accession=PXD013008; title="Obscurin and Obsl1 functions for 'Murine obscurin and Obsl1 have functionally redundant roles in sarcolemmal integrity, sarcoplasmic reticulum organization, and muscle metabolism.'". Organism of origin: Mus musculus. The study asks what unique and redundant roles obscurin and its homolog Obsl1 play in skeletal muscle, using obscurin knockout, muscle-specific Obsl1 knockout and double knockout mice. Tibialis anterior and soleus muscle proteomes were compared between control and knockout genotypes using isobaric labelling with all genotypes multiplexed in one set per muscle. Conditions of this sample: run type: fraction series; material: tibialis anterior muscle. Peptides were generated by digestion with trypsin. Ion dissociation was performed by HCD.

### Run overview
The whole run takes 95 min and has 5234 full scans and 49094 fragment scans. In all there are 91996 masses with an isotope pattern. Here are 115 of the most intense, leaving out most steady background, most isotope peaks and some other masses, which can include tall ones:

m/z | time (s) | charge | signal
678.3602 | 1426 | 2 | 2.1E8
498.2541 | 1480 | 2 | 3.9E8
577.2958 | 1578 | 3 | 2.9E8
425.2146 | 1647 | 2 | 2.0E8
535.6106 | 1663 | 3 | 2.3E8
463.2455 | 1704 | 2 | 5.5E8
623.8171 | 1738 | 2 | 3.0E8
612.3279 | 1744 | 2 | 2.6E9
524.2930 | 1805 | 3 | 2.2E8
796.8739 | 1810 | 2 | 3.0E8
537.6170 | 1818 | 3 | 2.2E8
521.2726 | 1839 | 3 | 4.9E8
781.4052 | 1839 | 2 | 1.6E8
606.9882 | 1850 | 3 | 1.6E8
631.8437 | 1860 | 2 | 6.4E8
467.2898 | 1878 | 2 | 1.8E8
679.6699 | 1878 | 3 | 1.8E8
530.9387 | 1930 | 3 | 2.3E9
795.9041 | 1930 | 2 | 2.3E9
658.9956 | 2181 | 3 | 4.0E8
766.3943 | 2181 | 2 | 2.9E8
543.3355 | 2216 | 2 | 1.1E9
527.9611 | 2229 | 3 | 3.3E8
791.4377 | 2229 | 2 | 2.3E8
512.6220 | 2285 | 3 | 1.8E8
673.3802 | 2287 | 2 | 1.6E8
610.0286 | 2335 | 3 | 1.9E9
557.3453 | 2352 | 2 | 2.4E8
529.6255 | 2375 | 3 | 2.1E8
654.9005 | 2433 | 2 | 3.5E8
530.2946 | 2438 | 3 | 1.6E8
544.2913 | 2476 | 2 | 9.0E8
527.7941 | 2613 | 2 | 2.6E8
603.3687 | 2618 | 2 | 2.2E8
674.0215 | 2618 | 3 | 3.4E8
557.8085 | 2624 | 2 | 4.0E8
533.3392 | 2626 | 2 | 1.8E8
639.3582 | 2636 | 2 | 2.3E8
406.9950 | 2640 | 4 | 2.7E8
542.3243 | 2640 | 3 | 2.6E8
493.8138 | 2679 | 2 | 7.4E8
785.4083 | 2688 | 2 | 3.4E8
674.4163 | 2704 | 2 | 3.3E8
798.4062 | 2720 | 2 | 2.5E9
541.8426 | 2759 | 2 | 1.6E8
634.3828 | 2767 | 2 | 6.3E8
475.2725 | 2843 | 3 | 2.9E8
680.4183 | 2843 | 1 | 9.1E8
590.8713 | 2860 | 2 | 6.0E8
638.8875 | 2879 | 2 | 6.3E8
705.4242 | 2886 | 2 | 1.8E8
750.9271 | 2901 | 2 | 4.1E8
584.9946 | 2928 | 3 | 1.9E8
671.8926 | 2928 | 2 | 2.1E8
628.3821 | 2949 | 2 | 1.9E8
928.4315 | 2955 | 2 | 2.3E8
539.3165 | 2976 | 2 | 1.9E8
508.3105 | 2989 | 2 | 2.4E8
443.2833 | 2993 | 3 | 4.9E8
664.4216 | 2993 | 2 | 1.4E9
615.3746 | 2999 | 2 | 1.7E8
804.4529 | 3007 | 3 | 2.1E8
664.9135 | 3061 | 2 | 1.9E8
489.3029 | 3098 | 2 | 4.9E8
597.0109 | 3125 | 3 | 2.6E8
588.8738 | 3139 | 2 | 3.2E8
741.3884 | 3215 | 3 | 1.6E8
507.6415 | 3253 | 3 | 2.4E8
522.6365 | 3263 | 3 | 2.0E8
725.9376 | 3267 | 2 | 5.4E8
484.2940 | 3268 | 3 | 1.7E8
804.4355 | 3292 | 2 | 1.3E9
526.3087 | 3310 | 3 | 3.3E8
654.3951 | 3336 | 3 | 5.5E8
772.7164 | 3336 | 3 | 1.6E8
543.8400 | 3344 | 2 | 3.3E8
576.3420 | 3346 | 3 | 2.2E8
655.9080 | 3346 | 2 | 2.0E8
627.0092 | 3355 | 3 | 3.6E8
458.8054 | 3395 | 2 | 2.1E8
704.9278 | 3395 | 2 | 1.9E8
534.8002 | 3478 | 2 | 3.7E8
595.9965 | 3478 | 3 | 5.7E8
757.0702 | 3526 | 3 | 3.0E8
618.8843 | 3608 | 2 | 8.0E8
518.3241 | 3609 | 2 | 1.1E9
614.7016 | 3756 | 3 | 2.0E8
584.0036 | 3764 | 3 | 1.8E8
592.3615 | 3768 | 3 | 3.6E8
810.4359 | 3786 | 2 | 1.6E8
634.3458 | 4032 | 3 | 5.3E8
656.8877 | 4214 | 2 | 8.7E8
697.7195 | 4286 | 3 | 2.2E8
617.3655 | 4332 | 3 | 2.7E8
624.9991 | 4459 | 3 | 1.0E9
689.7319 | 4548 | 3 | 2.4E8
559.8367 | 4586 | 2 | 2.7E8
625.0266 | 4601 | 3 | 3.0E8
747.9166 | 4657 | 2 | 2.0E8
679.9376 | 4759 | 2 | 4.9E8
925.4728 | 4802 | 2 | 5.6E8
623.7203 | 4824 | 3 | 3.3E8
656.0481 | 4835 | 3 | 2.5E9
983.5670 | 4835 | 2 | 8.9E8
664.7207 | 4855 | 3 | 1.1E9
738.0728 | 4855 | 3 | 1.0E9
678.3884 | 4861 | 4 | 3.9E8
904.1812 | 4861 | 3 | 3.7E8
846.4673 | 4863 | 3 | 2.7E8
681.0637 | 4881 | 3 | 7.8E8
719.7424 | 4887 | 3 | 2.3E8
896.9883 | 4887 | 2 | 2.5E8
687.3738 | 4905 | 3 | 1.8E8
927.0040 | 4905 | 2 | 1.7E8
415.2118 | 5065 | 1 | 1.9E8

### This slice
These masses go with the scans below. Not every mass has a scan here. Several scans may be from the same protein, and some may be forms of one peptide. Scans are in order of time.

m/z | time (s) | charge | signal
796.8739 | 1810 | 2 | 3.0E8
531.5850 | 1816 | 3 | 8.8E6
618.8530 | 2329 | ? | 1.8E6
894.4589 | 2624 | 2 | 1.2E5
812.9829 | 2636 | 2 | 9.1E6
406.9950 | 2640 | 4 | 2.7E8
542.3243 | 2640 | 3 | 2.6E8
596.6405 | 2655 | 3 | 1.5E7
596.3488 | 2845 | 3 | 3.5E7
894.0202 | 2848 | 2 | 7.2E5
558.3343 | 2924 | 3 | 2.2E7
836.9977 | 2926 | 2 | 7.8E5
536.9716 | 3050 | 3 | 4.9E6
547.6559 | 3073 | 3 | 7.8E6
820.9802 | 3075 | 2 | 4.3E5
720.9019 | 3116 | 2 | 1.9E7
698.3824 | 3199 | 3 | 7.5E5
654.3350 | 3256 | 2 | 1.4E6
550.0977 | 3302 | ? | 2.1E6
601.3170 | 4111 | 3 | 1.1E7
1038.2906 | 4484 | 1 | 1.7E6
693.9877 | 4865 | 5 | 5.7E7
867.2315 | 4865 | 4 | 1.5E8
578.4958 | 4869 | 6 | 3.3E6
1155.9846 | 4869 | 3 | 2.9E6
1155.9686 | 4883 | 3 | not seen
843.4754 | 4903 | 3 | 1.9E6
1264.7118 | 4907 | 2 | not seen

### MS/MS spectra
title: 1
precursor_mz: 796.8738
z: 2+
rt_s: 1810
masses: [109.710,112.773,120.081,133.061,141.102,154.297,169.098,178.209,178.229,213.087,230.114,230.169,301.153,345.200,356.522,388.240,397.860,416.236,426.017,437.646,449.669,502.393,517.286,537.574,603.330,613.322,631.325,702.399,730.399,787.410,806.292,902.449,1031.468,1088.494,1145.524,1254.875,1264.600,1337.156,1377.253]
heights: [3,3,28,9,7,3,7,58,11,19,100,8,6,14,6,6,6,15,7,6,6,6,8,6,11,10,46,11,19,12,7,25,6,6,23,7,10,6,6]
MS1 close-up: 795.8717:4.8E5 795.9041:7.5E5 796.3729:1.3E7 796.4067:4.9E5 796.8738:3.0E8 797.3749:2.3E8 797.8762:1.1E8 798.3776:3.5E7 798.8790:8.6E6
Proposed peptide: (tmt)-DATNVGDEGGFAPN
Assignment confidence: very high, 99%
Fragment annotation: 120.08 = imm F | 133.06 = y1 | 141.10 = internal AP-CO | 169.10 = internal AP | 213.09 = y2-NH3 | 230.11 = y2 | 230.17 = cleaved tag | 301.15 = y3 | 345.20 = b1 | 388.24 = a2 | 416.24 = b2 | 517.29 = b3 | 603.33 = a4 | 613.32 = b4-H2O | 631.33 = b4 | 702.40 = a5 | 730.40 = b5 | 787.41 = b6 | 902.45 = b7 | 1031.47 = b8 | 1088.49 = b9 | 1145.52 = b10

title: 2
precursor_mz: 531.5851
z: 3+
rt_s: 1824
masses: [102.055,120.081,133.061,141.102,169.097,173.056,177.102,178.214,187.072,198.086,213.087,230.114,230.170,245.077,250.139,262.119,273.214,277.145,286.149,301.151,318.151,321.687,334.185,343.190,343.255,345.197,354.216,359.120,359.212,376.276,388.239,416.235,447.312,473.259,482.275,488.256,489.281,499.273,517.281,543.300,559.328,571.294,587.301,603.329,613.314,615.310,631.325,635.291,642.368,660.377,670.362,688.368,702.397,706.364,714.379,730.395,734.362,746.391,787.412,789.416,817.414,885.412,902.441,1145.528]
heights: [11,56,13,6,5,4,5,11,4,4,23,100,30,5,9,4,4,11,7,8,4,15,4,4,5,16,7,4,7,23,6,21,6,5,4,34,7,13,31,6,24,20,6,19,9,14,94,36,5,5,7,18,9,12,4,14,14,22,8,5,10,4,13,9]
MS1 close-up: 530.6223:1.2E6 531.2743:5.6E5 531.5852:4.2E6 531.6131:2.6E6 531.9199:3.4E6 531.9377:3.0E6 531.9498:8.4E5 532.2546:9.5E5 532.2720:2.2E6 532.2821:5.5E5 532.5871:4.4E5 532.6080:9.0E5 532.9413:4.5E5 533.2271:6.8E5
Same neutral mass as scan 1, in a different charge state and at about the same time. Shared peaks include scan 1's b4, b5, b6, b7, b10, y1, y2 and y3.
Proposed peptide: (tmt)-DATNVGDEGGFAPN
Assignment confidence: very high, 99%
Fragment annotation: 102.06 = imm E | 120.08 = imm F | 133.06 = y1 | 141.10 = internal AP-CO | 169.10 = internal AP | 173.06 = internal GD | 187.07 = internal EG | 213.09 = y2-NH3 | 230.11 = y2 | 230.17 = cleaved tag | 245.08 = internal DE | 262.12 = internal GGF | 301.15 = y3 | 345.20 = b1 | 359.12 = internal GDEG | 388.24 = a2 | 416.24 = b2 | 499.27 = b3-H2O | 517.28 = b3 | 603.33 = a4 | 613.31 = b4-H2O | 631.33 = b4 | 702.40 = a5 | 730.40 = b5 | 787.41 = b6 | 885.41 = b7-NH3 | 902.44 = b7 | 1145.53 = b10

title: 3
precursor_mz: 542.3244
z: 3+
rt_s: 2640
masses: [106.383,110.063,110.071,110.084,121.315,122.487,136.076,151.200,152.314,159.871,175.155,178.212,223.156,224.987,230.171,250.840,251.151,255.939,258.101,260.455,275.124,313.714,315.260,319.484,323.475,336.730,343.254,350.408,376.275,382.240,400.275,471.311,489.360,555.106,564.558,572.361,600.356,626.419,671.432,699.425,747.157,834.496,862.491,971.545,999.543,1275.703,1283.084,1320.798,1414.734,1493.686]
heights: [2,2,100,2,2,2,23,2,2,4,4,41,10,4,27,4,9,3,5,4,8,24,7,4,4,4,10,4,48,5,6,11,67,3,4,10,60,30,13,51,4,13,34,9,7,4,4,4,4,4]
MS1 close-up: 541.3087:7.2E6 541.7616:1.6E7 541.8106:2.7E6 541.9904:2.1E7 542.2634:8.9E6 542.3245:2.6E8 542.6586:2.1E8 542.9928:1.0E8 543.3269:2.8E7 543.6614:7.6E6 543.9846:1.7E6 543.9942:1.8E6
Proposed peptide: (tmt)-IGAEVYHHLK(tmt)
Assignment confidence: very high, 99%
Fragment annotation: 110.07 = imm H | 136.08 = imm Y | 223.16 = internal HL-CO | 230.17 = cleaved tag | 251.15 = internal HL | 275.12 = internal HH | 313.71 = y3++ | 315.26 = a1 | 343.25 = b1 | 376.28 = y1 | 382.24 = y4++ | 400.28 = b2 | 471.31 = b3 | 489.36 = y2 | 572.36 = a4 | 600.36 = b4 | 626.42 = y3 | 671.43 = a5 | 699.43 = b5 | 834.50 = a6 | 862.49 = b6 | 971.55 = a7 | 999.54 = b7

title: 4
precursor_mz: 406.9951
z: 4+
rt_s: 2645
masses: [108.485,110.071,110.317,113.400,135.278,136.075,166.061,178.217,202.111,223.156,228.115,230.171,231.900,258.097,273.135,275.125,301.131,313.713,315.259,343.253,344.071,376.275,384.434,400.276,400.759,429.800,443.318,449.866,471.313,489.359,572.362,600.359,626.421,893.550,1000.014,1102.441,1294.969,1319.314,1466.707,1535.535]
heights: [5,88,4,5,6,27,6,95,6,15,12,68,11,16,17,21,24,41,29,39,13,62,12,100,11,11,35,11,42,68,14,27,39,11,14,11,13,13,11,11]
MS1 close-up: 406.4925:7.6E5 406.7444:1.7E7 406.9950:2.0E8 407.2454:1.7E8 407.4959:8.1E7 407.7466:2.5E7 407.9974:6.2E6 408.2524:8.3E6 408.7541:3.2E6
The same neutral mass as scan 3, at another charge and at about the same time. Shared peaks include that scan's b1, b2, b3, b4, y1, y2, y3 and y3++.
Proposed peptide: (tmt)-IGAEVYHHLK(tmt)
Assignment confidence: very high, 99%
Fragment annotation: 110.07 = imm H | 136.08 = imm Y | 230.17 = cleaved tag | 273.14 = internal YH-CO | 275.13 = internal HH | 301.13 = internal YH | 313.71 = y3++ | 315.26 = a1 | 343.25 = b1 | 376.28 = y1 | 400.28 = b2 | 443.32 = a3 | 471.31 = b3 | 489.36 = y2 | 572.36 = a4 | 600.36 = b4 | 626.42 = y3

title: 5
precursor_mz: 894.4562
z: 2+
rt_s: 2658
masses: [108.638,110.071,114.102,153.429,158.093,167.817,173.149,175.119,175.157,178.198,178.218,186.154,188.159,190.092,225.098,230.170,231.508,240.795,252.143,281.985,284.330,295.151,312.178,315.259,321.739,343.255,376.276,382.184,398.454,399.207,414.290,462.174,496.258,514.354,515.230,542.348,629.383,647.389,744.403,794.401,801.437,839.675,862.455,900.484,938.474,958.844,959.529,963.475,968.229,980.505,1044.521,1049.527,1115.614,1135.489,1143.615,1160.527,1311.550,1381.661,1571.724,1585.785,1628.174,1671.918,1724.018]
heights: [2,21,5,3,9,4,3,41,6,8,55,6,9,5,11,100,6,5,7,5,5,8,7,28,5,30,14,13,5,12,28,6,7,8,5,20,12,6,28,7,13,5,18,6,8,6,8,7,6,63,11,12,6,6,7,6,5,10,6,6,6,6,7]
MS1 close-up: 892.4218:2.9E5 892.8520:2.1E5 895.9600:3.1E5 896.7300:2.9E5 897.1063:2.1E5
Proposed peptide: (tmt)-LAQSN(deam)GWGVM(ox)VSHR
Assignment confidence: high, 90%
Runners-up: (tmt)-LAQSN(deam)GW(ox)GVMVSHR - very low, 5%
The fragments leave the site open.
Fragment annotation under the best match: 110.07 = imm H | 158.09 = y1-NH3 | 175.12 = y1 | 230.17 = cleaved tag | 295.15 = y2-NH3 | 312.18 = y2 | 315.26 = a1 | 343.26 = b1 | 382.18 = y3-NH3 | 399.21 = y3 | 414.29 = b2 | 514.35 = a3 | 542.35 = b3 | 629.38 = b4 | 744.40 = b5 | 801.44 = b6 | 862.46 = precursor-CH4SO++ | 980.51 = y9-CH4SO | 1044.52 = b8 | 1143.62 = b9 | 1381.66 = y13-CH4SO

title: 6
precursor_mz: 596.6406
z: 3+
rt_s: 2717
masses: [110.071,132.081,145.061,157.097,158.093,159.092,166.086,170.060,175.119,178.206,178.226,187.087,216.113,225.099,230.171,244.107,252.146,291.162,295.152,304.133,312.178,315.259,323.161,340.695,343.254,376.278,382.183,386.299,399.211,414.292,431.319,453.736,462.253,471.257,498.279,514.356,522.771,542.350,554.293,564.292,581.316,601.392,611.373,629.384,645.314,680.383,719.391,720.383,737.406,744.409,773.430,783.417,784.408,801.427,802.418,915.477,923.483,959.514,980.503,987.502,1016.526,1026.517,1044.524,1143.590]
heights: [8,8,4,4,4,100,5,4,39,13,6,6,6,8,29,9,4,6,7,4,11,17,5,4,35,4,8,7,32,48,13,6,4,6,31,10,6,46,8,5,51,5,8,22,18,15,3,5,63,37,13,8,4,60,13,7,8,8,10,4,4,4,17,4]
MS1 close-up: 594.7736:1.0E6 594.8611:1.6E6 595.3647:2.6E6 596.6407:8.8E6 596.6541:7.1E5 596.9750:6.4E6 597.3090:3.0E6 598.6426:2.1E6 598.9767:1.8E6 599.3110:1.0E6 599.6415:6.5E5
Same neutral mass as scan 5, in a different charge state. Shared peaks include scan 5's b4, b5, b6, b8, b9, y1, y2 and y3.
Proposed peptide: (tmt)-LAQSN(deam)GWGVM(ox)VSHR
Assignment confidence: very high, 99%
Fragment annotation: 110.07 = imm H | 157.10 = internal GV | 158.09 = y1-NH3 | 159.09 = imm W | 175.12 = y1 | 216.11 = internal GW-CO | 225.10 = internal SH | 230.17 = cleaved tag | 244.11 = internal GW | 291.16 = y5-CH4SO++ | 295.15 = y2-NH3 | 304.13 = internal GVM(ox) | 312.18 = y2 | 315.26 = a1 | 323.16 = y5++ | 343.25 = b1 | 382.18 = y3-NH3 | 386.30 = a2 | 399.21 = y3 | 414.29 = b2 | 498.28 = y4 | 514.36 = a3 | 542.35 = b3 | 581.32 = y5-CH4SO | 601.39 = a4 | 611.37 = b4-H2O | 629.38 = b4 | 645.31 = y5 | 680.38 = y6-CH4SO | 737.41 = y7-CH4SO | 744.41 = b5 | 773.43 = a6 | 783.42 = b6-H2O | 784.41 = b6-NH3 | 801.43 = b6 | 923.48 = y8-CH4SO | 959.51 = a7 | 980.50 = y9-CH4SO | 987.50 = b7 | 1026.52 = b8-H2O | 1044.52 = b8 | 1143.59 = b9

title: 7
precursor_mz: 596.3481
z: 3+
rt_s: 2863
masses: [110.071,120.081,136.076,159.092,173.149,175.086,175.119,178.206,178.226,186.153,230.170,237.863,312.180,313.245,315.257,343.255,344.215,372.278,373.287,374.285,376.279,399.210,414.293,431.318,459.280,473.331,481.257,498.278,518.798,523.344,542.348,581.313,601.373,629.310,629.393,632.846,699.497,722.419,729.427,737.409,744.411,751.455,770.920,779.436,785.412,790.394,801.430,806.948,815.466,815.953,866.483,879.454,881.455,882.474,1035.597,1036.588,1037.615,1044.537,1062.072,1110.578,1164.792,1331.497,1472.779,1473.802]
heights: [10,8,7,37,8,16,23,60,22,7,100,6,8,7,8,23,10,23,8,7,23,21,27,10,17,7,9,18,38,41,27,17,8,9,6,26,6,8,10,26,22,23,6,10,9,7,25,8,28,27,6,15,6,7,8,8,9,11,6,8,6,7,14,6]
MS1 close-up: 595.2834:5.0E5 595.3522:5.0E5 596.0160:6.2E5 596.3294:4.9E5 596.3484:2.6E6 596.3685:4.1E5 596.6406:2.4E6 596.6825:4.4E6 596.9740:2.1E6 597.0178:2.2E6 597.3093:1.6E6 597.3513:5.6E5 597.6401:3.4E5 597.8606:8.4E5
Proposed peptide: (tmt)-NGK(tmt)YDLDFK(tmt)
Assignment confidence: very high, 99%
Fragment annotation: 120.08 = imm F | 136.08 = imm Y | 230.17 = cleaved tag | 344.22 = b1 | 376.28 = y1 | 518.80 = b5++ | 523.34 = y2 | 632.85 = b7++ | 722.42 = y8++ | 751.46 = y4 | 866.48 = y5 | 1036.59 = b5

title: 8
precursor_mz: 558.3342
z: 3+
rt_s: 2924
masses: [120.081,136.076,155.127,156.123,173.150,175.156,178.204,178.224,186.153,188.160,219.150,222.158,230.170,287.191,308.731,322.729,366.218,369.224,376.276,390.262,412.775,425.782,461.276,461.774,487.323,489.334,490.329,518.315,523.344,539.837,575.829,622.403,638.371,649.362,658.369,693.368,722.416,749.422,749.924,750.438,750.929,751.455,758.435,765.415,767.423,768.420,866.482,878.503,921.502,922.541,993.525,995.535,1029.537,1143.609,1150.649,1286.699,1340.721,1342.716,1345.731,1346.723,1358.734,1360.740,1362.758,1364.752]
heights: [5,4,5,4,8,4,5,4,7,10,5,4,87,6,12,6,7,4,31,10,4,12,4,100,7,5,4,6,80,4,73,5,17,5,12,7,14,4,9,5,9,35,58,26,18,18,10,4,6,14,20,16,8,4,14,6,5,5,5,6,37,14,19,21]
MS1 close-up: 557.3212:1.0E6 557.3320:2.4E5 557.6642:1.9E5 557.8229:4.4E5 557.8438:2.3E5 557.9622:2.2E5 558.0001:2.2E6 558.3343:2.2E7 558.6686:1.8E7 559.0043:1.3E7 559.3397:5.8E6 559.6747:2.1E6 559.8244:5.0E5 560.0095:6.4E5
Compared with scan 7, the neutral mass is about 114.04 Da lighter. Recurring here: that scan's y1, y2, y4 and y5. Shifted by that mass, divided by the ion's charge: that scan's b5 to 922.54 (b4 here), b5++ to 461.77 (b4++ here), b7++ to 575.83 (b6++ here).
Proposed peptide: (tmt)-GK(tmt)YDLDFK(tmt)
Assignment confidence: very high, 99%
Fragment annotation: 120.08 = imm F | 136.08 = imm Y | 230.17 = cleaved tag | 287.19 = b1 | 322.73 = b2++ | 376.28 = y1 | 461.77 = b4++ | 518.32 = b5++ | 523.34 = y2 | 575.83 = b6++ | 638.37 = y3 | 649.36 = b7++ | 751.46 = y4 | 866.48 = y5 | 922.54 = b4 | 1029.54 = y6 | 1150.65 = b6

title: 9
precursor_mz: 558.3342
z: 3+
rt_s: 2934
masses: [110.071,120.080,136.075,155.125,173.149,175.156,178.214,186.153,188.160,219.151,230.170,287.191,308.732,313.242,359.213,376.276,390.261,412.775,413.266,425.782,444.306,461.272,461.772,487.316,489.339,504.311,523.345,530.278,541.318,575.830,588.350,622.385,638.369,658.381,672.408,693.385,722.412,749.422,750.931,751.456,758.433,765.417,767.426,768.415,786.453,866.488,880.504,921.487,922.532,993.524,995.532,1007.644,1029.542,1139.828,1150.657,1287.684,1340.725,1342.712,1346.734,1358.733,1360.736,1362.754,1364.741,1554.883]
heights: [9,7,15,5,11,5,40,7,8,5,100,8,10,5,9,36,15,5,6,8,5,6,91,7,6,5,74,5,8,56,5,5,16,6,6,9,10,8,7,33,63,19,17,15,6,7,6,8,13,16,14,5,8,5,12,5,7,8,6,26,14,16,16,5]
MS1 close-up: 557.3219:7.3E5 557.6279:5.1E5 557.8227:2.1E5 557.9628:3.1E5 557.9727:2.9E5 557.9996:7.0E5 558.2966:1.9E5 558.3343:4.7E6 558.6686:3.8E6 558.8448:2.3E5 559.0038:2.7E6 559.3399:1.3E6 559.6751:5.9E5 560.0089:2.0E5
The same precursor as scan 8 and at about the same time. Recurring here: that scan's b6, b6++, y1, y2, y3, y4, y5 and y6.
Proposed peptide: (tmt)-GK(tmt)YDLDFK(tmt)
Assignment confidence: very high, 99%
Fragment annotation: 120.08 = imm F | 136.08 = imm Y | 230.17 = cleaved tag | 287.19 = b1 | 376.28 = y1 | 461.77 = b4++ | 523.35 = y2 | 575.83 = b6++ | 638.37 = y3 | 751.46 = y4 | 866.49 = y5 | 922.53 = b4 | 1029.54 = y6 | 1150.66 = b6

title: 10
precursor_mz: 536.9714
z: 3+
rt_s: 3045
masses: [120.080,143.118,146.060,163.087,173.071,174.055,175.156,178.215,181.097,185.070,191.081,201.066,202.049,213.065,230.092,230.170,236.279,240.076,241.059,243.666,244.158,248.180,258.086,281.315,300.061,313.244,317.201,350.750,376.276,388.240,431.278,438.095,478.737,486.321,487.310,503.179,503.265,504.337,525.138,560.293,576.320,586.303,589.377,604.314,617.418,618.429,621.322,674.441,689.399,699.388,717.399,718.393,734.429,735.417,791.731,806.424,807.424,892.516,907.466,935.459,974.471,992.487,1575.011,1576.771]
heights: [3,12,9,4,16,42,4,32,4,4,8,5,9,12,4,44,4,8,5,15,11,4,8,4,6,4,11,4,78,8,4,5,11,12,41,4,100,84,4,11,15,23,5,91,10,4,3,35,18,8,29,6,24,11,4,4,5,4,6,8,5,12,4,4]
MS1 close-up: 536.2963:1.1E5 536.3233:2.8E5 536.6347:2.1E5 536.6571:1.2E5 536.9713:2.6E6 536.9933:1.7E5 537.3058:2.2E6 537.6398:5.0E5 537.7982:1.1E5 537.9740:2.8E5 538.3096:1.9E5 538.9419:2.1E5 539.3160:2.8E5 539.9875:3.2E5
Proposed peptide: (tmt)-FVSENEGALGK(tmt)
Assignment confidence: very low, 30%
Runners-up: (tmt)-FVSENEGLAGK(tmt) - very low, 10%; something unlisted - low, 60%
Two adjacent residues could be the other way round.
Fragment annotation under the best match: 120.08 = imm F | 230.17 = cleaved tag | 376.28 = y1 | 617.42 = y4 | 674.44 = y5 | 806.42 = b5 | 907.47 = a6 | 935.46 = b6 | 974.47 = b7-H2O | 992.49 = b7

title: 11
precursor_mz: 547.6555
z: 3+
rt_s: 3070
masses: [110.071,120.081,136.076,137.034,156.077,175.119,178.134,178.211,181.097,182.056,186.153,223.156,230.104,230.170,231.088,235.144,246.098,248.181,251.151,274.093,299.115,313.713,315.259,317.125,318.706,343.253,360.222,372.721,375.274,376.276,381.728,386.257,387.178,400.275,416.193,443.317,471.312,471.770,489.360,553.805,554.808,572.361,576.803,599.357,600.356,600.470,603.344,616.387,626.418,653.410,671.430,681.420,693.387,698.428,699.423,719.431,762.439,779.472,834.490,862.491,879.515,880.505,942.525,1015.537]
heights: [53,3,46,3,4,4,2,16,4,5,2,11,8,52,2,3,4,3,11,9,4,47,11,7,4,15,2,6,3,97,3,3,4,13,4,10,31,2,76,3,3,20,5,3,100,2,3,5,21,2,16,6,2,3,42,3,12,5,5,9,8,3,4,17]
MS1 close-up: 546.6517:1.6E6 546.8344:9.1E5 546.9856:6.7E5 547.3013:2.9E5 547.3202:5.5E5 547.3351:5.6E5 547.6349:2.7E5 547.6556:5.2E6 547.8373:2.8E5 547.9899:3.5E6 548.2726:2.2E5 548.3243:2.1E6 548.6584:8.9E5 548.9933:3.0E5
Compared with scan 3, the neutral mass is about 15.99 Da heavier. Recurring here: that scan's b3, b4, b5, b6, y1, y2, y3 and y3++. Moved by the same mass: scan 3's b7 to 1015.54.
Proposed peptide: (tmt)-IGAEVYH(ox)HLK(tmt)
Assignment confidence: high, 90%
Fragment annotation: 110.07 = imm H | 136.08 = imm Y | 223.16 = internal HL-CO | 230.17 = cleaved tag | 251.15 = internal HL | 313.71 = y3++ | 315.26 = a1 | 317.13 = internal YH(ox) | 343.25 = b1 | 376.28 = y1 | 381.73 = y4-NH3++ | 400.28 = b2 | 416.19 = internal VYH(ox) | 443.32 = a3 | 471.31 = b3 | 471.77 = y5++ | 489.36 = y2 | 572.36 = a4 | 576.80 = b8++ | 600.36 = b4 | 626.42 = y3 | 671.43 = a5 | 699.42 = b5 | 762.44 = y4-NH3 | 779.47 = y4 | 834.49 = a6 | 862.49 = b6 | 1015.54 = b7

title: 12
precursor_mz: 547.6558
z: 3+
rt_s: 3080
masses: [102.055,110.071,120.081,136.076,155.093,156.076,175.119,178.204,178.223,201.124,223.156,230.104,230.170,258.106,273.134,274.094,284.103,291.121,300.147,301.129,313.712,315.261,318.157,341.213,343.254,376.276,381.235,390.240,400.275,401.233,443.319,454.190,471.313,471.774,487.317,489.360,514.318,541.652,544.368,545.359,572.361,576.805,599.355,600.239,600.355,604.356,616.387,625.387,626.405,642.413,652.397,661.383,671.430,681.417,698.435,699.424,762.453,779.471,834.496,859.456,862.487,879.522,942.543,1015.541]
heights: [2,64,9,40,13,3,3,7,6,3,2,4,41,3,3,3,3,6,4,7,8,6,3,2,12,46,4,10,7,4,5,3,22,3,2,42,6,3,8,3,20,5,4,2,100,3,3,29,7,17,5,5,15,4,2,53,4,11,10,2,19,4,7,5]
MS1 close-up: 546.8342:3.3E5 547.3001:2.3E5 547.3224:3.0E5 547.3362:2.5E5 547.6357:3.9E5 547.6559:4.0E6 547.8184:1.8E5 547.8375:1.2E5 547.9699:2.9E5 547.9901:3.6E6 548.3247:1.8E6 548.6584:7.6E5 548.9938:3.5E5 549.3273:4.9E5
Same precursor as scan 11 and at about the same time. A modification may sit on another residue here, which would move the fragments between the two sites. Recurring here: scan 11's b4, b5, b6, b8++, y1, y2, y4 and y5++.
Proposed peptide: (tmt)-IGAEVYHH(ox)LK(tmt)
Assignment confidence: low, 55%
Runners-up: (tmt)-IGAEVYH(ox)HLK(tmt) - very low, 20%; something unlisted - very low, 25%
The fragments leave the site open.
Fragment annotation under the best match: 102.06 = imm E | 110.07 = imm H | 136.08 = imm Y | 230.17 = cleaved tag | 258.11 = internal GAE | 273.13 = internal YH-CO | 291.12 = internal HH(ox) | 301.13 = internal YH | 315.26 = a1 | 343.25 = b1 | 376.28 = y1 | 390.24 = y4++ | 400.28 = b2 | 443.32 = a3 | 471.31 = b3 | 471.77 = y5++ | 489.36 = y2 | 541.65 = precursor-H2O+++ | 572.36 = a4 | 576.81 = b8++ | 600.36 = b4 | 625.39 = y3-NH3 | 642.41 = y3 | 671.43 = a5 | 681.42 = b5-H2O | 699.42 = b5 | 762.45 = y4-NH3 | 779.47 = y4 | 834.50 = a6 | 862.49 = b6 | 942.54 = y5

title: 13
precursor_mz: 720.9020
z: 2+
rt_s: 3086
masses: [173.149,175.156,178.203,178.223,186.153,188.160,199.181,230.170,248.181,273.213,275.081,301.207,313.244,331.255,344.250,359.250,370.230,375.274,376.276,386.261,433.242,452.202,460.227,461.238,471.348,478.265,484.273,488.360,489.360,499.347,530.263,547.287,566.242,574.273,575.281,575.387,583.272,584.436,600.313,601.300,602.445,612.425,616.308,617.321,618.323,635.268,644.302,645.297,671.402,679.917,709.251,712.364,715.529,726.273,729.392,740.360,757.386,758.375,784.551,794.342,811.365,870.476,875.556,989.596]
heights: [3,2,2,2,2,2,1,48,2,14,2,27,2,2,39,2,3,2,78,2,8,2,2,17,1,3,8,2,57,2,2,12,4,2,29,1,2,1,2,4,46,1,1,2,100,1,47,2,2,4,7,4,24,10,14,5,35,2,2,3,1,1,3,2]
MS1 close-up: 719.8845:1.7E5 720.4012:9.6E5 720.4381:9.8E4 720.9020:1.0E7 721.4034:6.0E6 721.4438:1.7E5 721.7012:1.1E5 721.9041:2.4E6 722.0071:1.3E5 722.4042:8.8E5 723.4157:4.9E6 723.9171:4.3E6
Proposed peptide: (tmt)-AC(triox)NC(cam)LLLK(tmt)
Assignment confidence: high, 90%
Fragment annotation: 230.17 = cleaved tag | 273.21 = a1 | 301.21 = b1 | 359.25 = y1-NH3 | 376.28 = y1 | 452.20 = b2 | 471.35 = y2-H2O | 489.36 = y2 | 566.24 = b3 | 584.44 = y3-H2O | 602.45 = y3 | 709.25 = b4-NH3 | 715.53 = y4 | 726.27 = b4 | 875.56 = y5 | 989.60 = y6

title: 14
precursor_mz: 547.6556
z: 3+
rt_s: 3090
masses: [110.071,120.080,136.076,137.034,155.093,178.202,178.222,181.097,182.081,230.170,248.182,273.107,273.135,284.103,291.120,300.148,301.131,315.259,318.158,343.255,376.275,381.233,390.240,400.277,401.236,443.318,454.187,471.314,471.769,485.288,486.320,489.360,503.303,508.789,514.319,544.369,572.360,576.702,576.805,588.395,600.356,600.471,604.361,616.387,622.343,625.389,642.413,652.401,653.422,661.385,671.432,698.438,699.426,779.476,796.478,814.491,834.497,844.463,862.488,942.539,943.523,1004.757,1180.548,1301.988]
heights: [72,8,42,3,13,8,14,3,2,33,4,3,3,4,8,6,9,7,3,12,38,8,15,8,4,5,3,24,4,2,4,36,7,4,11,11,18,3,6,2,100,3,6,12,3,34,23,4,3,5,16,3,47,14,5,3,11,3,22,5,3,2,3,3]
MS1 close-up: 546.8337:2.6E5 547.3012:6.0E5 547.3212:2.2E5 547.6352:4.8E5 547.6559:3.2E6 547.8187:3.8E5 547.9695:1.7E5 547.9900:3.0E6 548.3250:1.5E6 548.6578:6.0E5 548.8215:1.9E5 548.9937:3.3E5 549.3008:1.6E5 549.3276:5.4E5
The same precursor as scan 11 and at about the same time. A modification may sit on another residue here, which would move the fragments between the two sites. Shared peaks include scan 11's b4, b5, b6, b8++, y1, y2, y4 and y5++.
Proposed peptide: (tmt)-IGAEVYHH(ox)LK(tmt)
Assignment confidence: moderate, 75%
Runners-up: something unlisted - very low, 25%
Fragment annotation: 110.07 = imm H | 136.08 = imm Y | 230.17 = cleaved tag | 273.14 = internal YH-CO | 291.12 = internal HH(ox) | 301.13 = internal YH | 315.26 = a1 | 343.26 = b1 | 376.28 = y1 | 390.24 = y4++ | 400.28 = b2 | 443.32 = a3 | 454.19 = internal YHH(ox) | 471.31 = b3 | 471.77 = y5++ | 489.36 = y2 | 572.36 = a4 | 576.81 = b8++ | 600.36 = b4 | 625.39 = y3-NH3 | 642.41 = y3 | 671.43 = a5 | 699.43 = b5 | 779.48 = y4 | 834.50 = a6 | 862.49 = b6 | 942.54 = y5

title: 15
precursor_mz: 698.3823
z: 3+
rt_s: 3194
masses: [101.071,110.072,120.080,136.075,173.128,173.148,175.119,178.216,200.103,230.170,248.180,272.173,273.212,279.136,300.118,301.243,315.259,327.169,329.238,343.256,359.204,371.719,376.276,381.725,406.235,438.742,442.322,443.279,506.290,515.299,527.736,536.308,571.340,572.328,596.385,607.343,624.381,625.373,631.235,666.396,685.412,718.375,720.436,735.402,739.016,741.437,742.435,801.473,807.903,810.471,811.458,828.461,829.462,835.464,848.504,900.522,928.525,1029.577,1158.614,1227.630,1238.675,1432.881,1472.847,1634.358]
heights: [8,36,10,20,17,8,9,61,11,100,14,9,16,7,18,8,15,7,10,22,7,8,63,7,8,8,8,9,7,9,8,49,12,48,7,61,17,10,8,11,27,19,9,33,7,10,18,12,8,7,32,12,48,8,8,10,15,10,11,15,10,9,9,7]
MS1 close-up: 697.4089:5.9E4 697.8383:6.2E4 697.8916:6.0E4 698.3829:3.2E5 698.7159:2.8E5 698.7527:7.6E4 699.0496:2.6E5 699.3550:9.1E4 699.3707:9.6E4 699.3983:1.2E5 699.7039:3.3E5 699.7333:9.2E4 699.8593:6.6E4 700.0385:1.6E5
Proposed peptide: (tmt)-VNQ(deam)IGSVTESLQAC(cam)K(tmt)
Assignment confidence: low, 40%
Runners-up: (tmt)-VNQ(deam)IGSVTESIQAC(cam)K(tmt) - low, 40%; (tmt)-VN(deam)QIGSVTESLQAC(cam)K(tmt) - very low, 20%
Fragment annotation under the best match: 101.07 = imm Q | 200.10 = internal QA | 230.17 = cleaved tag | 301.24 = a1 | 329.24 = b1 | 376.28 = y1 | 443.28 = b2 | 536.31 = y2 | 572.33 = b3 | 607.34 = y3 | 685.41 = b4 | 718.38 = y4-NH3 | 735.40 = y4 | 742.44 = b5 | 811.46 = b6-H2O | 829.46 = b6 | 928.53 = b7 | 1029.58 = b8 | 1158.61 = b9 | 1227.63 = b10-H2O

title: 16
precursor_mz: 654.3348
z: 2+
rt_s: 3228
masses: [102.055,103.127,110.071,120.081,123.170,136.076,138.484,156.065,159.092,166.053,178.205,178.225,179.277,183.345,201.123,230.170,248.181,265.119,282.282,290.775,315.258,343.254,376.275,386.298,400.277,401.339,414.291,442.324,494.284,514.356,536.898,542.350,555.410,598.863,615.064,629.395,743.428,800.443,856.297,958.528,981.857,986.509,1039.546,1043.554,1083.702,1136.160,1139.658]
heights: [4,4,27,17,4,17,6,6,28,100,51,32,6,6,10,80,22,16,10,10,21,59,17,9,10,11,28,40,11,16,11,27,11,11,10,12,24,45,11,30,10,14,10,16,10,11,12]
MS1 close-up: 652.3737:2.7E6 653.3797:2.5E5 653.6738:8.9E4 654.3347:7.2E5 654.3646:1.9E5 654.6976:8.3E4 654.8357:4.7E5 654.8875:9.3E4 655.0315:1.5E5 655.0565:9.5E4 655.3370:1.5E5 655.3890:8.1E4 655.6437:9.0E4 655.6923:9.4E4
Compared with scan 5, the neutral mass is about 480.24 Da lighter. Recurring here: that scan's b1, b2 and b3.
Proposed peptide: (tmt)-LAQSNGWGVM(ox)
Assignment confidence: very high, 99%
Fragment annotation: 102.06 = y1-CH4SO | 159.09 = imm W | 166.05 = y1 | 201.12 = y2-CH4SO | 230.17 = cleaved tag | 265.12 = y2 | 315.26 = a1 | 343.25 = b1 | 386.30 = a2 | 414.29 = b2 | 514.36 = a3 | 542.35 = b3 | 743.43 = b5 | 800.44 = b6 | 958.53 = a7 | 986.51 = b7 | 1043.55 = b8

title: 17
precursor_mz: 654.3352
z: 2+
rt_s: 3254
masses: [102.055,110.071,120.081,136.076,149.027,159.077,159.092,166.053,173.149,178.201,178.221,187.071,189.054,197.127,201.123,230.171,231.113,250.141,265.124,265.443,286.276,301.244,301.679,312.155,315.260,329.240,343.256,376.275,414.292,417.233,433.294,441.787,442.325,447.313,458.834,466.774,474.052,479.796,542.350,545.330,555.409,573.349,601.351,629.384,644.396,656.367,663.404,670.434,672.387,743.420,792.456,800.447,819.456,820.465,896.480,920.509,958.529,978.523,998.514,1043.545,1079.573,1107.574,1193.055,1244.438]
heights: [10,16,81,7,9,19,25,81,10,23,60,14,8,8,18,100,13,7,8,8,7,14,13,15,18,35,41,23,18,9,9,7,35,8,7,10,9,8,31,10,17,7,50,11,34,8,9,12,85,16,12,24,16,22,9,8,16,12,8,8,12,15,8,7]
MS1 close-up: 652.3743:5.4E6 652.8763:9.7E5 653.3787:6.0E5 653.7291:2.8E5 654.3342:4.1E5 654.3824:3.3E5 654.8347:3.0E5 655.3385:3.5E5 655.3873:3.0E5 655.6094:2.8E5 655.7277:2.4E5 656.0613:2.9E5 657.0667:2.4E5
The same precursor as scan 16 and at about the same time. Shared peaks include scan 16's b1, b2, b3, b5, b6, b8, y1 and y2.
Proposed peptide: (tmt)-LAQSNGWGVM(ox)
Assignment confidence: very high, 99%
Fragment annotation: 102.06 = y1-CH4SO | 159.09 = imm W | 166.05 = y1 | 201.12 = y2-CH4SO | 230.17 = cleaved tag | 265.12 = y2 | 315.26 = a1 | 343.26 = b1 | 414.29 = b2 | 542.35 = b3 | 629.38 = b4 | 743.42 = b5 | 800.45 = b6 | 1043.55 = b8

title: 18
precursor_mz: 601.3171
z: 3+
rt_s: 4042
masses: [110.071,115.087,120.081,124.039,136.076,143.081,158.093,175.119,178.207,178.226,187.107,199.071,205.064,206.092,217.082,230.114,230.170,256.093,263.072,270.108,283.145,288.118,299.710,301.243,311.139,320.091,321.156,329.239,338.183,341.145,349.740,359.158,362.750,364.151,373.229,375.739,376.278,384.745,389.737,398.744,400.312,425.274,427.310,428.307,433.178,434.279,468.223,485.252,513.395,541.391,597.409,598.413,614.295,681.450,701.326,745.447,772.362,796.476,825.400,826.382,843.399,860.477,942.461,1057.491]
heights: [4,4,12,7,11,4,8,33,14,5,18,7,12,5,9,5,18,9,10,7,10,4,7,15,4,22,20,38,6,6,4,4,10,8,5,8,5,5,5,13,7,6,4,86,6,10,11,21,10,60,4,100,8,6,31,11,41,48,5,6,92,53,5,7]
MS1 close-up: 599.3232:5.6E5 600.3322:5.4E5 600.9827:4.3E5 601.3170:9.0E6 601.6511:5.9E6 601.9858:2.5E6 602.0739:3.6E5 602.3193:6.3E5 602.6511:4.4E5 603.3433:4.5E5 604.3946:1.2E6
Proposed peptide: (tmt)-VVIGM(ox)DVAASEFYR
Assignment confidence: very high, 99%
Fragment annotation: 115.09 = internal AA-CO | 120.08 = imm F | 136.08 = imm Y | 143.08 = internal AA | 158.09 = y1-NH3 | 175.12 = y1 | 199.07 = internal SE-H2O | 205.06 = internal GM(ox) | 217.08 = internal SE | 230.11 = internal AAS | 230.17 = cleaved tag | 263.07 = internal M(ox)D | 270.11 = internal ASE-H2O | 283.15 = internal FY-CO | 288.12 = internal ASE | 301.24 = a1 | 311.14 = internal FY | 320.09 = internal GM(ox)D | 321.16 = y2-NH3 | 329.24 = b1 | 338.18 = y2 | 359.16 = internal AASE | 364.15 = internal SEF | 400.31 = a2 | 428.31 = b2 | 433.18 = internal IGM(ox)D | 468.22 = y3-NH3 | 485.25 = y3 | 513.40 = a3 | 541.39 = b3 | 598.41 = b4 | 614.30 = y4 | 681.45 = b5-CH4SO | 701.33 = y5 | 745.45 = b5 | 772.36 = y6 | 796.48 = b6-CH4SO | 843.40 = y7 | 860.48 = b6 | 942.46 = y8 | 1057.49 = y9

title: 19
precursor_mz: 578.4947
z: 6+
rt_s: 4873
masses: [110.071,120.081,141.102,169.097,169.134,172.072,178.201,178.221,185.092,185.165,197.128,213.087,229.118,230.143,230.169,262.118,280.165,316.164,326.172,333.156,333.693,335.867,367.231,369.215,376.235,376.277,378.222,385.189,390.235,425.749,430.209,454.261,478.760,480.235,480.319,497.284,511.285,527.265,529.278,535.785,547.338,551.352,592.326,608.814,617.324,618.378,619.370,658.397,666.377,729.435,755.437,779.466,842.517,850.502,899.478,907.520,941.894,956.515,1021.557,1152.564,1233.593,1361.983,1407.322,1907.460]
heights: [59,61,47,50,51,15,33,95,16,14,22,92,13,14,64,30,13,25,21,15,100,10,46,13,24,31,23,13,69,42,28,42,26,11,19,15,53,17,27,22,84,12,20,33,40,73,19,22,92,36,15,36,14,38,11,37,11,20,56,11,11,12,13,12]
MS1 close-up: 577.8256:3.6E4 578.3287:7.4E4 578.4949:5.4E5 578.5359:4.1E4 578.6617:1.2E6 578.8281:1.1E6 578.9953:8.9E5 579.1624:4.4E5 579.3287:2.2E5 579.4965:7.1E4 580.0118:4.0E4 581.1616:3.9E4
Proposed peptide: (tmt)-HIADLAGNPDLVLPVPAFNVINGGSHAGNK(tmt)
Assignment confidence: high, 90%
Fragment annotation: 110.07 = imm H | 120.08 = imm F | 141.10 = internal PA-CO | 169.10 = internal PA | 169.13 = internal PV-CO | 172.07 = internal GN | 185.09 = internal PD-CO | 197.13 = internal PV | 213.09 = internal PD | 229.12 = internal DL | 230.17 = cleaved tag | 262.12 = internal FN | 316.16 = internal PAF | 326.17 = internal PDL | 333.16 = internal AFN | 333.69 = b4++ | 367.23 = b1 | 376.28 = y1 | 378.22 = y5++ | 390.24 = b5++ | 425.75 = b6++ | 430.21 = internal PAFN | 454.26 = b7++ | 478.76 = y8++ | 480.32 = b2 | 511.29 = b8++ | 527.27 = y9-NH3++ | 529.28 = internal PAFNV | 535.79 = y9++ | 547.34 = y3 | 551.35 = b3 | 592.33 = y10++ | 608.81 = b10-NH3++ | 617.32 = b10++ | 618.38 = y4 | 666.38 = b4 | 755.44 = y5 | 779.47 = b5 | 850.50 = b6 | 899.48 = y7 | 907.52 = b7 | 956.52 = y8 | 1021.56 = b8

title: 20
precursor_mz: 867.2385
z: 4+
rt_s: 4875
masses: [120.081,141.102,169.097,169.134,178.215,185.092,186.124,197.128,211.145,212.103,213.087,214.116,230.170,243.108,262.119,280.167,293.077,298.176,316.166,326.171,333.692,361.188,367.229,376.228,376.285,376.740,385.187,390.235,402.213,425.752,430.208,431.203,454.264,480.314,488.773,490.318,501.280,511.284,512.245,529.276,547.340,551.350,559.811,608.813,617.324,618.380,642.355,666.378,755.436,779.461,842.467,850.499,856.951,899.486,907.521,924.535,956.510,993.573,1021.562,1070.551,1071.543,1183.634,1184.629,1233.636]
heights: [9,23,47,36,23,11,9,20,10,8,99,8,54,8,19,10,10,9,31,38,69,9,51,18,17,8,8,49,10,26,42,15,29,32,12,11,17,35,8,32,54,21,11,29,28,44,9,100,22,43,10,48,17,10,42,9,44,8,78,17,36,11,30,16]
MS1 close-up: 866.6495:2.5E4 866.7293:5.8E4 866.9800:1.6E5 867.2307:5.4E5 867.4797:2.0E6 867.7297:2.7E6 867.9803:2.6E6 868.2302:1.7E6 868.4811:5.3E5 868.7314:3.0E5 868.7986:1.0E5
The same neutral mass as scan 19, in a different charge state and at about the same time. Recurring here: that scan's b8, b8++, b10++, y3, y4, y5, y7 and y8.
Proposed peptide: (tmt)-HIADLAGNPDLVLPVPAFNVINGGSHAGNK(tmt)
Assignment confidence: high, 90%
Fragment annotation: 120.08 = imm F | 141.10 = internal PA-CO | 169.10 = internal PA | 169.13 = internal PV-CO | 185.09 = internal PD-CO | 197.13 = internal PV | 211.15 = internal LP | 212.10 = internal NP | 213.09 = internal PD | 230.17 = cleaved tag | 243.11 = internal AGN | 262.12 = internal FN | 316.17 = internal PAF | 326.17 = internal PDL | 333.69 = b4++ | 361.19 = internal FNV | 367.23 = b1 | 390.24 = b5++ | 425.75 = b6++ | 430.21 = internal PAFN | 454.26 = b7++ | 480.31 = b2 | 490.32 = y2 | 511.28 = b8++ | 529.28 = internal PAFNV | 547.34 = y3 | 551.35 = b3 | 559.81 = b9++ | 608.81 = b10-NH3++ | 617.32 = b10++ | 618.38 = y4 | 666.38 = b4 | 755.44 = y5 | 779.46 = b5 | 842.47 = y6 | 850.50 = b6 | 899.49 = y7 | 907.52 = b7 | 956.51 = y8 | 993.57 = a8 | 1021.56 = b8 | 1070.55 = y9 | 1183.63 = y10 | 1233.64 = b10

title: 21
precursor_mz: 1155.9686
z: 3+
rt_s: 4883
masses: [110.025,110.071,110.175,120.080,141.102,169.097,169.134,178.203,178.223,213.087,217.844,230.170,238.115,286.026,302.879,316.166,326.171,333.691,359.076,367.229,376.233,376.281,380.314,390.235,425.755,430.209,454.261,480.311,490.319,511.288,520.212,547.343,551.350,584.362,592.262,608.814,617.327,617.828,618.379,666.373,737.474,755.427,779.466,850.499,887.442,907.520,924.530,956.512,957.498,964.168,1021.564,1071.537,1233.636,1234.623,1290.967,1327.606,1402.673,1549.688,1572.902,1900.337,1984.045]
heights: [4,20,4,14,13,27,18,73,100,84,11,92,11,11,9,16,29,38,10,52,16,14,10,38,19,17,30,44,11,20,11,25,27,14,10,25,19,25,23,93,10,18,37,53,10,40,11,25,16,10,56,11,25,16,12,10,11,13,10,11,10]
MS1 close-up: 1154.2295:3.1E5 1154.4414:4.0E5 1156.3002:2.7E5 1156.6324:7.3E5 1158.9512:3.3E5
The same neutral mass as scan 19, in a different charge state and at about the same time. Recurring here: scan 19's b8, b8++, b10++, y1, y3, y4, y5 and y8.
Proposed peptide: (tmt)-HIADLAGNPDLVLPVPAFNVINGGSHAGNK(tmt)
Assignment confidence: very high, 99%
Fragment annotation: 110.07 = imm H | 120.08 = imm F | 141.10 = internal PA-CO | 169.10 = internal PA | 213.09 = internal PD | 230.17 = cleaved tag | 316.17 = internal PAF | 326.17 = internal PDL | 333.69 = b4++ | 367.23 = b1 | 376.28 = y1 | 390.24 = b5++ | 425.76 = b6++ | 430.21 = internal PAFN | 454.26 = b7++ | 480.31 = b2 | 490.32 = y2 | 511.29 = b8++ | 547.34 = y3 | 551.35 = b3 | 608.81 = b10-NH3++ | 617.33 = b10++ | 617.83 = b10++ M+1 | 618.38 = y4 | 666.37 = b4 | 755.43 = y5 | 779.47 = b5 | 850.50 = b6 | 907.52 = b7 | 956.51 = y8 | 1021.56 = b8 | 1233.64 = b10

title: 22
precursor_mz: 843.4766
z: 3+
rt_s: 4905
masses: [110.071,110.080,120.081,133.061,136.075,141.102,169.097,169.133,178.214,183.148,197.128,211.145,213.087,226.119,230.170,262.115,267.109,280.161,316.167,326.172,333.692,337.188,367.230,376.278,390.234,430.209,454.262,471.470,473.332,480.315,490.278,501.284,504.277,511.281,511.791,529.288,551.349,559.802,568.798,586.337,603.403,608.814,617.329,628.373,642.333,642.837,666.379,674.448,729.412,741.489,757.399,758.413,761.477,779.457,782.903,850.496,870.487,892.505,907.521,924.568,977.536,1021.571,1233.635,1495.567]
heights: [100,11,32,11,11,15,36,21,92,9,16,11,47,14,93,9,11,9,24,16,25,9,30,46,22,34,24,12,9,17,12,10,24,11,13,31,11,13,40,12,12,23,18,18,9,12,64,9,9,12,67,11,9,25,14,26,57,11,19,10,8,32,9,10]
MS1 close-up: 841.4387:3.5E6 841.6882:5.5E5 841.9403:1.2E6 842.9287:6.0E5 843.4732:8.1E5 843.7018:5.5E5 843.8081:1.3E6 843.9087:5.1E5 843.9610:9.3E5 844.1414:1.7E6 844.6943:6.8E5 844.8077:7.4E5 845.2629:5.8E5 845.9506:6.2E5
Compared with scan 21, this peptide measures about 937.48 Da lighter. The peaks in common include that scan's b5++, b6, b7, b7++, b8, b8++, b10 and b10++.
Proposed peptide: (tmt)-HIADLAGNPDLVLPVPAFNVIN
Assignment confidence: very high, 99%
Fragment annotation: 110.07 = imm H | 120.08 = imm F | 133.06 = y1 | 230.17 = cleaved tag | 316.17 = internal PAF | 326.17 = internal PDL | 333.69 = b4++ | 367.23 = b1 | 390.23 = b5++ | 430.21 = internal PAFN | 454.26 = b7++ | 480.32 = b2 | 511.28 = b8++ | 551.35 = b3 | 559.80 = b9++ | 608.81 = b10-NH3++ | 617.33 = b10++ | 666.38 = b4 | 757.40 = y7-NH3 | 779.46 = b5 | 850.50 = b6 | 907.52 = b7 | 1021.57 = b8 | 1233.64 = b10

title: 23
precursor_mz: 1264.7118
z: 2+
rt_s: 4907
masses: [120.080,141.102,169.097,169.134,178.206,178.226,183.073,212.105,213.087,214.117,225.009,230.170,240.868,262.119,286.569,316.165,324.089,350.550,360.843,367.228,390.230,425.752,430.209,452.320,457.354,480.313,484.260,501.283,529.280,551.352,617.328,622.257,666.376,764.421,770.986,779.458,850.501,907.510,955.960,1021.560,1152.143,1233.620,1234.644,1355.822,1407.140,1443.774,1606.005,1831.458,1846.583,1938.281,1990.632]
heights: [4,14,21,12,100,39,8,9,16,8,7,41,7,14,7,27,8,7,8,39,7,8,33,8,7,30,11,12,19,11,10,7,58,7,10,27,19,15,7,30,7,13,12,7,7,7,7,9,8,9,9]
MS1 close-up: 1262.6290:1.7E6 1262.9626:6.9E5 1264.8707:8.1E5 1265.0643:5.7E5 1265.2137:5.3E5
The same neutral mass as scan 22, in a different charge state and at about the same time. The peaks in common include that scan's b1, b2, b3, b4, b5, b6, b7 and b8.
Proposed peptide: (tmt)-HIADLAGNPDLVLPVPAFNVIN
Assignment confidence: high, 90%
Fragment annotation: 120.08 = imm F | 230.17 = cleaved tag | 316.17 = internal PAF | 367.23 = b1 | 430.21 = internal PAFN | 452.32 = a2 | 480.31 = b2 | 551.35 = b3 | 666.38 = b4 | 779.46 = b5 | 850.50 = b6 | 907.51 = b7 | 1021.56 = b8

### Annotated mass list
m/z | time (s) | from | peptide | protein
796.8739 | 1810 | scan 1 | (tmt)-DATNVGDEGGFAPN | Eno3 (or a close relative)
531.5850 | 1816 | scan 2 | (tmt)-DATNVGDEGGFAPN | Eno3 (or a close relative)
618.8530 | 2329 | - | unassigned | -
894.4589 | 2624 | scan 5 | (tmt)-LAQSN(deam)GWGVM(ox)VSHR (site uncertain) | Eno3 (or a close relative)
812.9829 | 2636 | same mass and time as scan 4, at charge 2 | (tmt)-IGAEVYHHLK(tmt) | Eno3
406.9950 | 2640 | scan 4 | (tmt)-IGAEVYHHLK(tmt) | Eno3
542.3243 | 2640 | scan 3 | (tmt)-IGAEVYHHLK(tmt) | Eno3
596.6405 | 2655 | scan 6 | (tmt)-LAQSN(deam)GWGVM(ox)VSHR | Eno3 (or a close relative)
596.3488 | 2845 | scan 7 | (tmt)-NGK(tmt)YDLDFK(tmt) | Eno3
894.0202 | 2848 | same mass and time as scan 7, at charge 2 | (tmt)-NGK(tmt)YDLDFK(tmt) | Eno3
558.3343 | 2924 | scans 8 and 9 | (tmt)-GK(tmt)YDLDFK(tmt) | Eno3 (or a close relative)
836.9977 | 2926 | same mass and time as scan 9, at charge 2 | (tmt)-GK(tmt)YDLDFK(tmt) | Eno3 (or a close relative)
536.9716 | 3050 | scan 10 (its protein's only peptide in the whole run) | (tmt)-FVSENEGALGK(tmt) (only a guess) | Tmc1, if the peptide is right (rests on one peptide)
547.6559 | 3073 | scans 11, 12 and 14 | (tmt)-IGAEVYH(ox)HLK(tmt) | Eno3
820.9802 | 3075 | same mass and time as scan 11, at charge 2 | (tmt)-IGAEVYH(ox)HLK(tmt) | Eno3
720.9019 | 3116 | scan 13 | (tmt)-AC(triox)NC(cam)LLLK(tmt) | Eno3 (or a close relative)
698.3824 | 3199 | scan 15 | (tmt)-VNQ(deam)IGSVTESLQAC(cam)K(tmt) (site uncertain) | Eno3 (or a close relative)
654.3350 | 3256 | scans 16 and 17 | (tmt)-LAQSNGWGVM(ox) | Eno3 (or a close relative)
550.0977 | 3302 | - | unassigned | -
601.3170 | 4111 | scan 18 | (tmt)-VVIGM(ox)DVAASEFYR | Eno3 (or a close relative)
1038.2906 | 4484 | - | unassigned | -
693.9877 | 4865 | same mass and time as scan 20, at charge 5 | (tmt)-HIADLAGNPDLVLPVPAFNVINGGSHAGNK(tmt) | Eno3
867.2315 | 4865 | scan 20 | (tmt)-HIADLAGNPDLVLPVPAFNVINGGSHAGNK(tmt) | Eno3
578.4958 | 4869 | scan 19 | (tmt)-HIADLAGNPDLVLPVPAFNVINGGSHAGNK(tmt) | Eno3
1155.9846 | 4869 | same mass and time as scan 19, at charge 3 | (tmt)-HIADLAGNPDLVLPVPAFNVINGGSHAGNK(tmt) | Eno3
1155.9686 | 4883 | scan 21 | (tmt)-HIADLAGNPDLVLPVPAFNVINGGSHAGNK(tmt) | Eno3
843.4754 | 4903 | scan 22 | (tmt)-HIADLAGNPDLVLPVPAFNVIN | Eno3
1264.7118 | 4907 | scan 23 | (tmt)-HIADLAGNPDLVLPVPAFNVIN | Eno3

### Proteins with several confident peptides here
- Scans 1, 2, 3, 4, 5, 6, 7, 8, 9, 11, 13, 15, 16, 17, 18, 19, 20, 21, 22 and 23: 11 peptides of Beta-enolase (Eno3, P21550). These scans cover residues 133-162, 184-193, 203-216, 240-262 and 336-372 of its 434 residues. 7 of the peptides could also come from a close relative. Scans 12 and 14 may belong here too.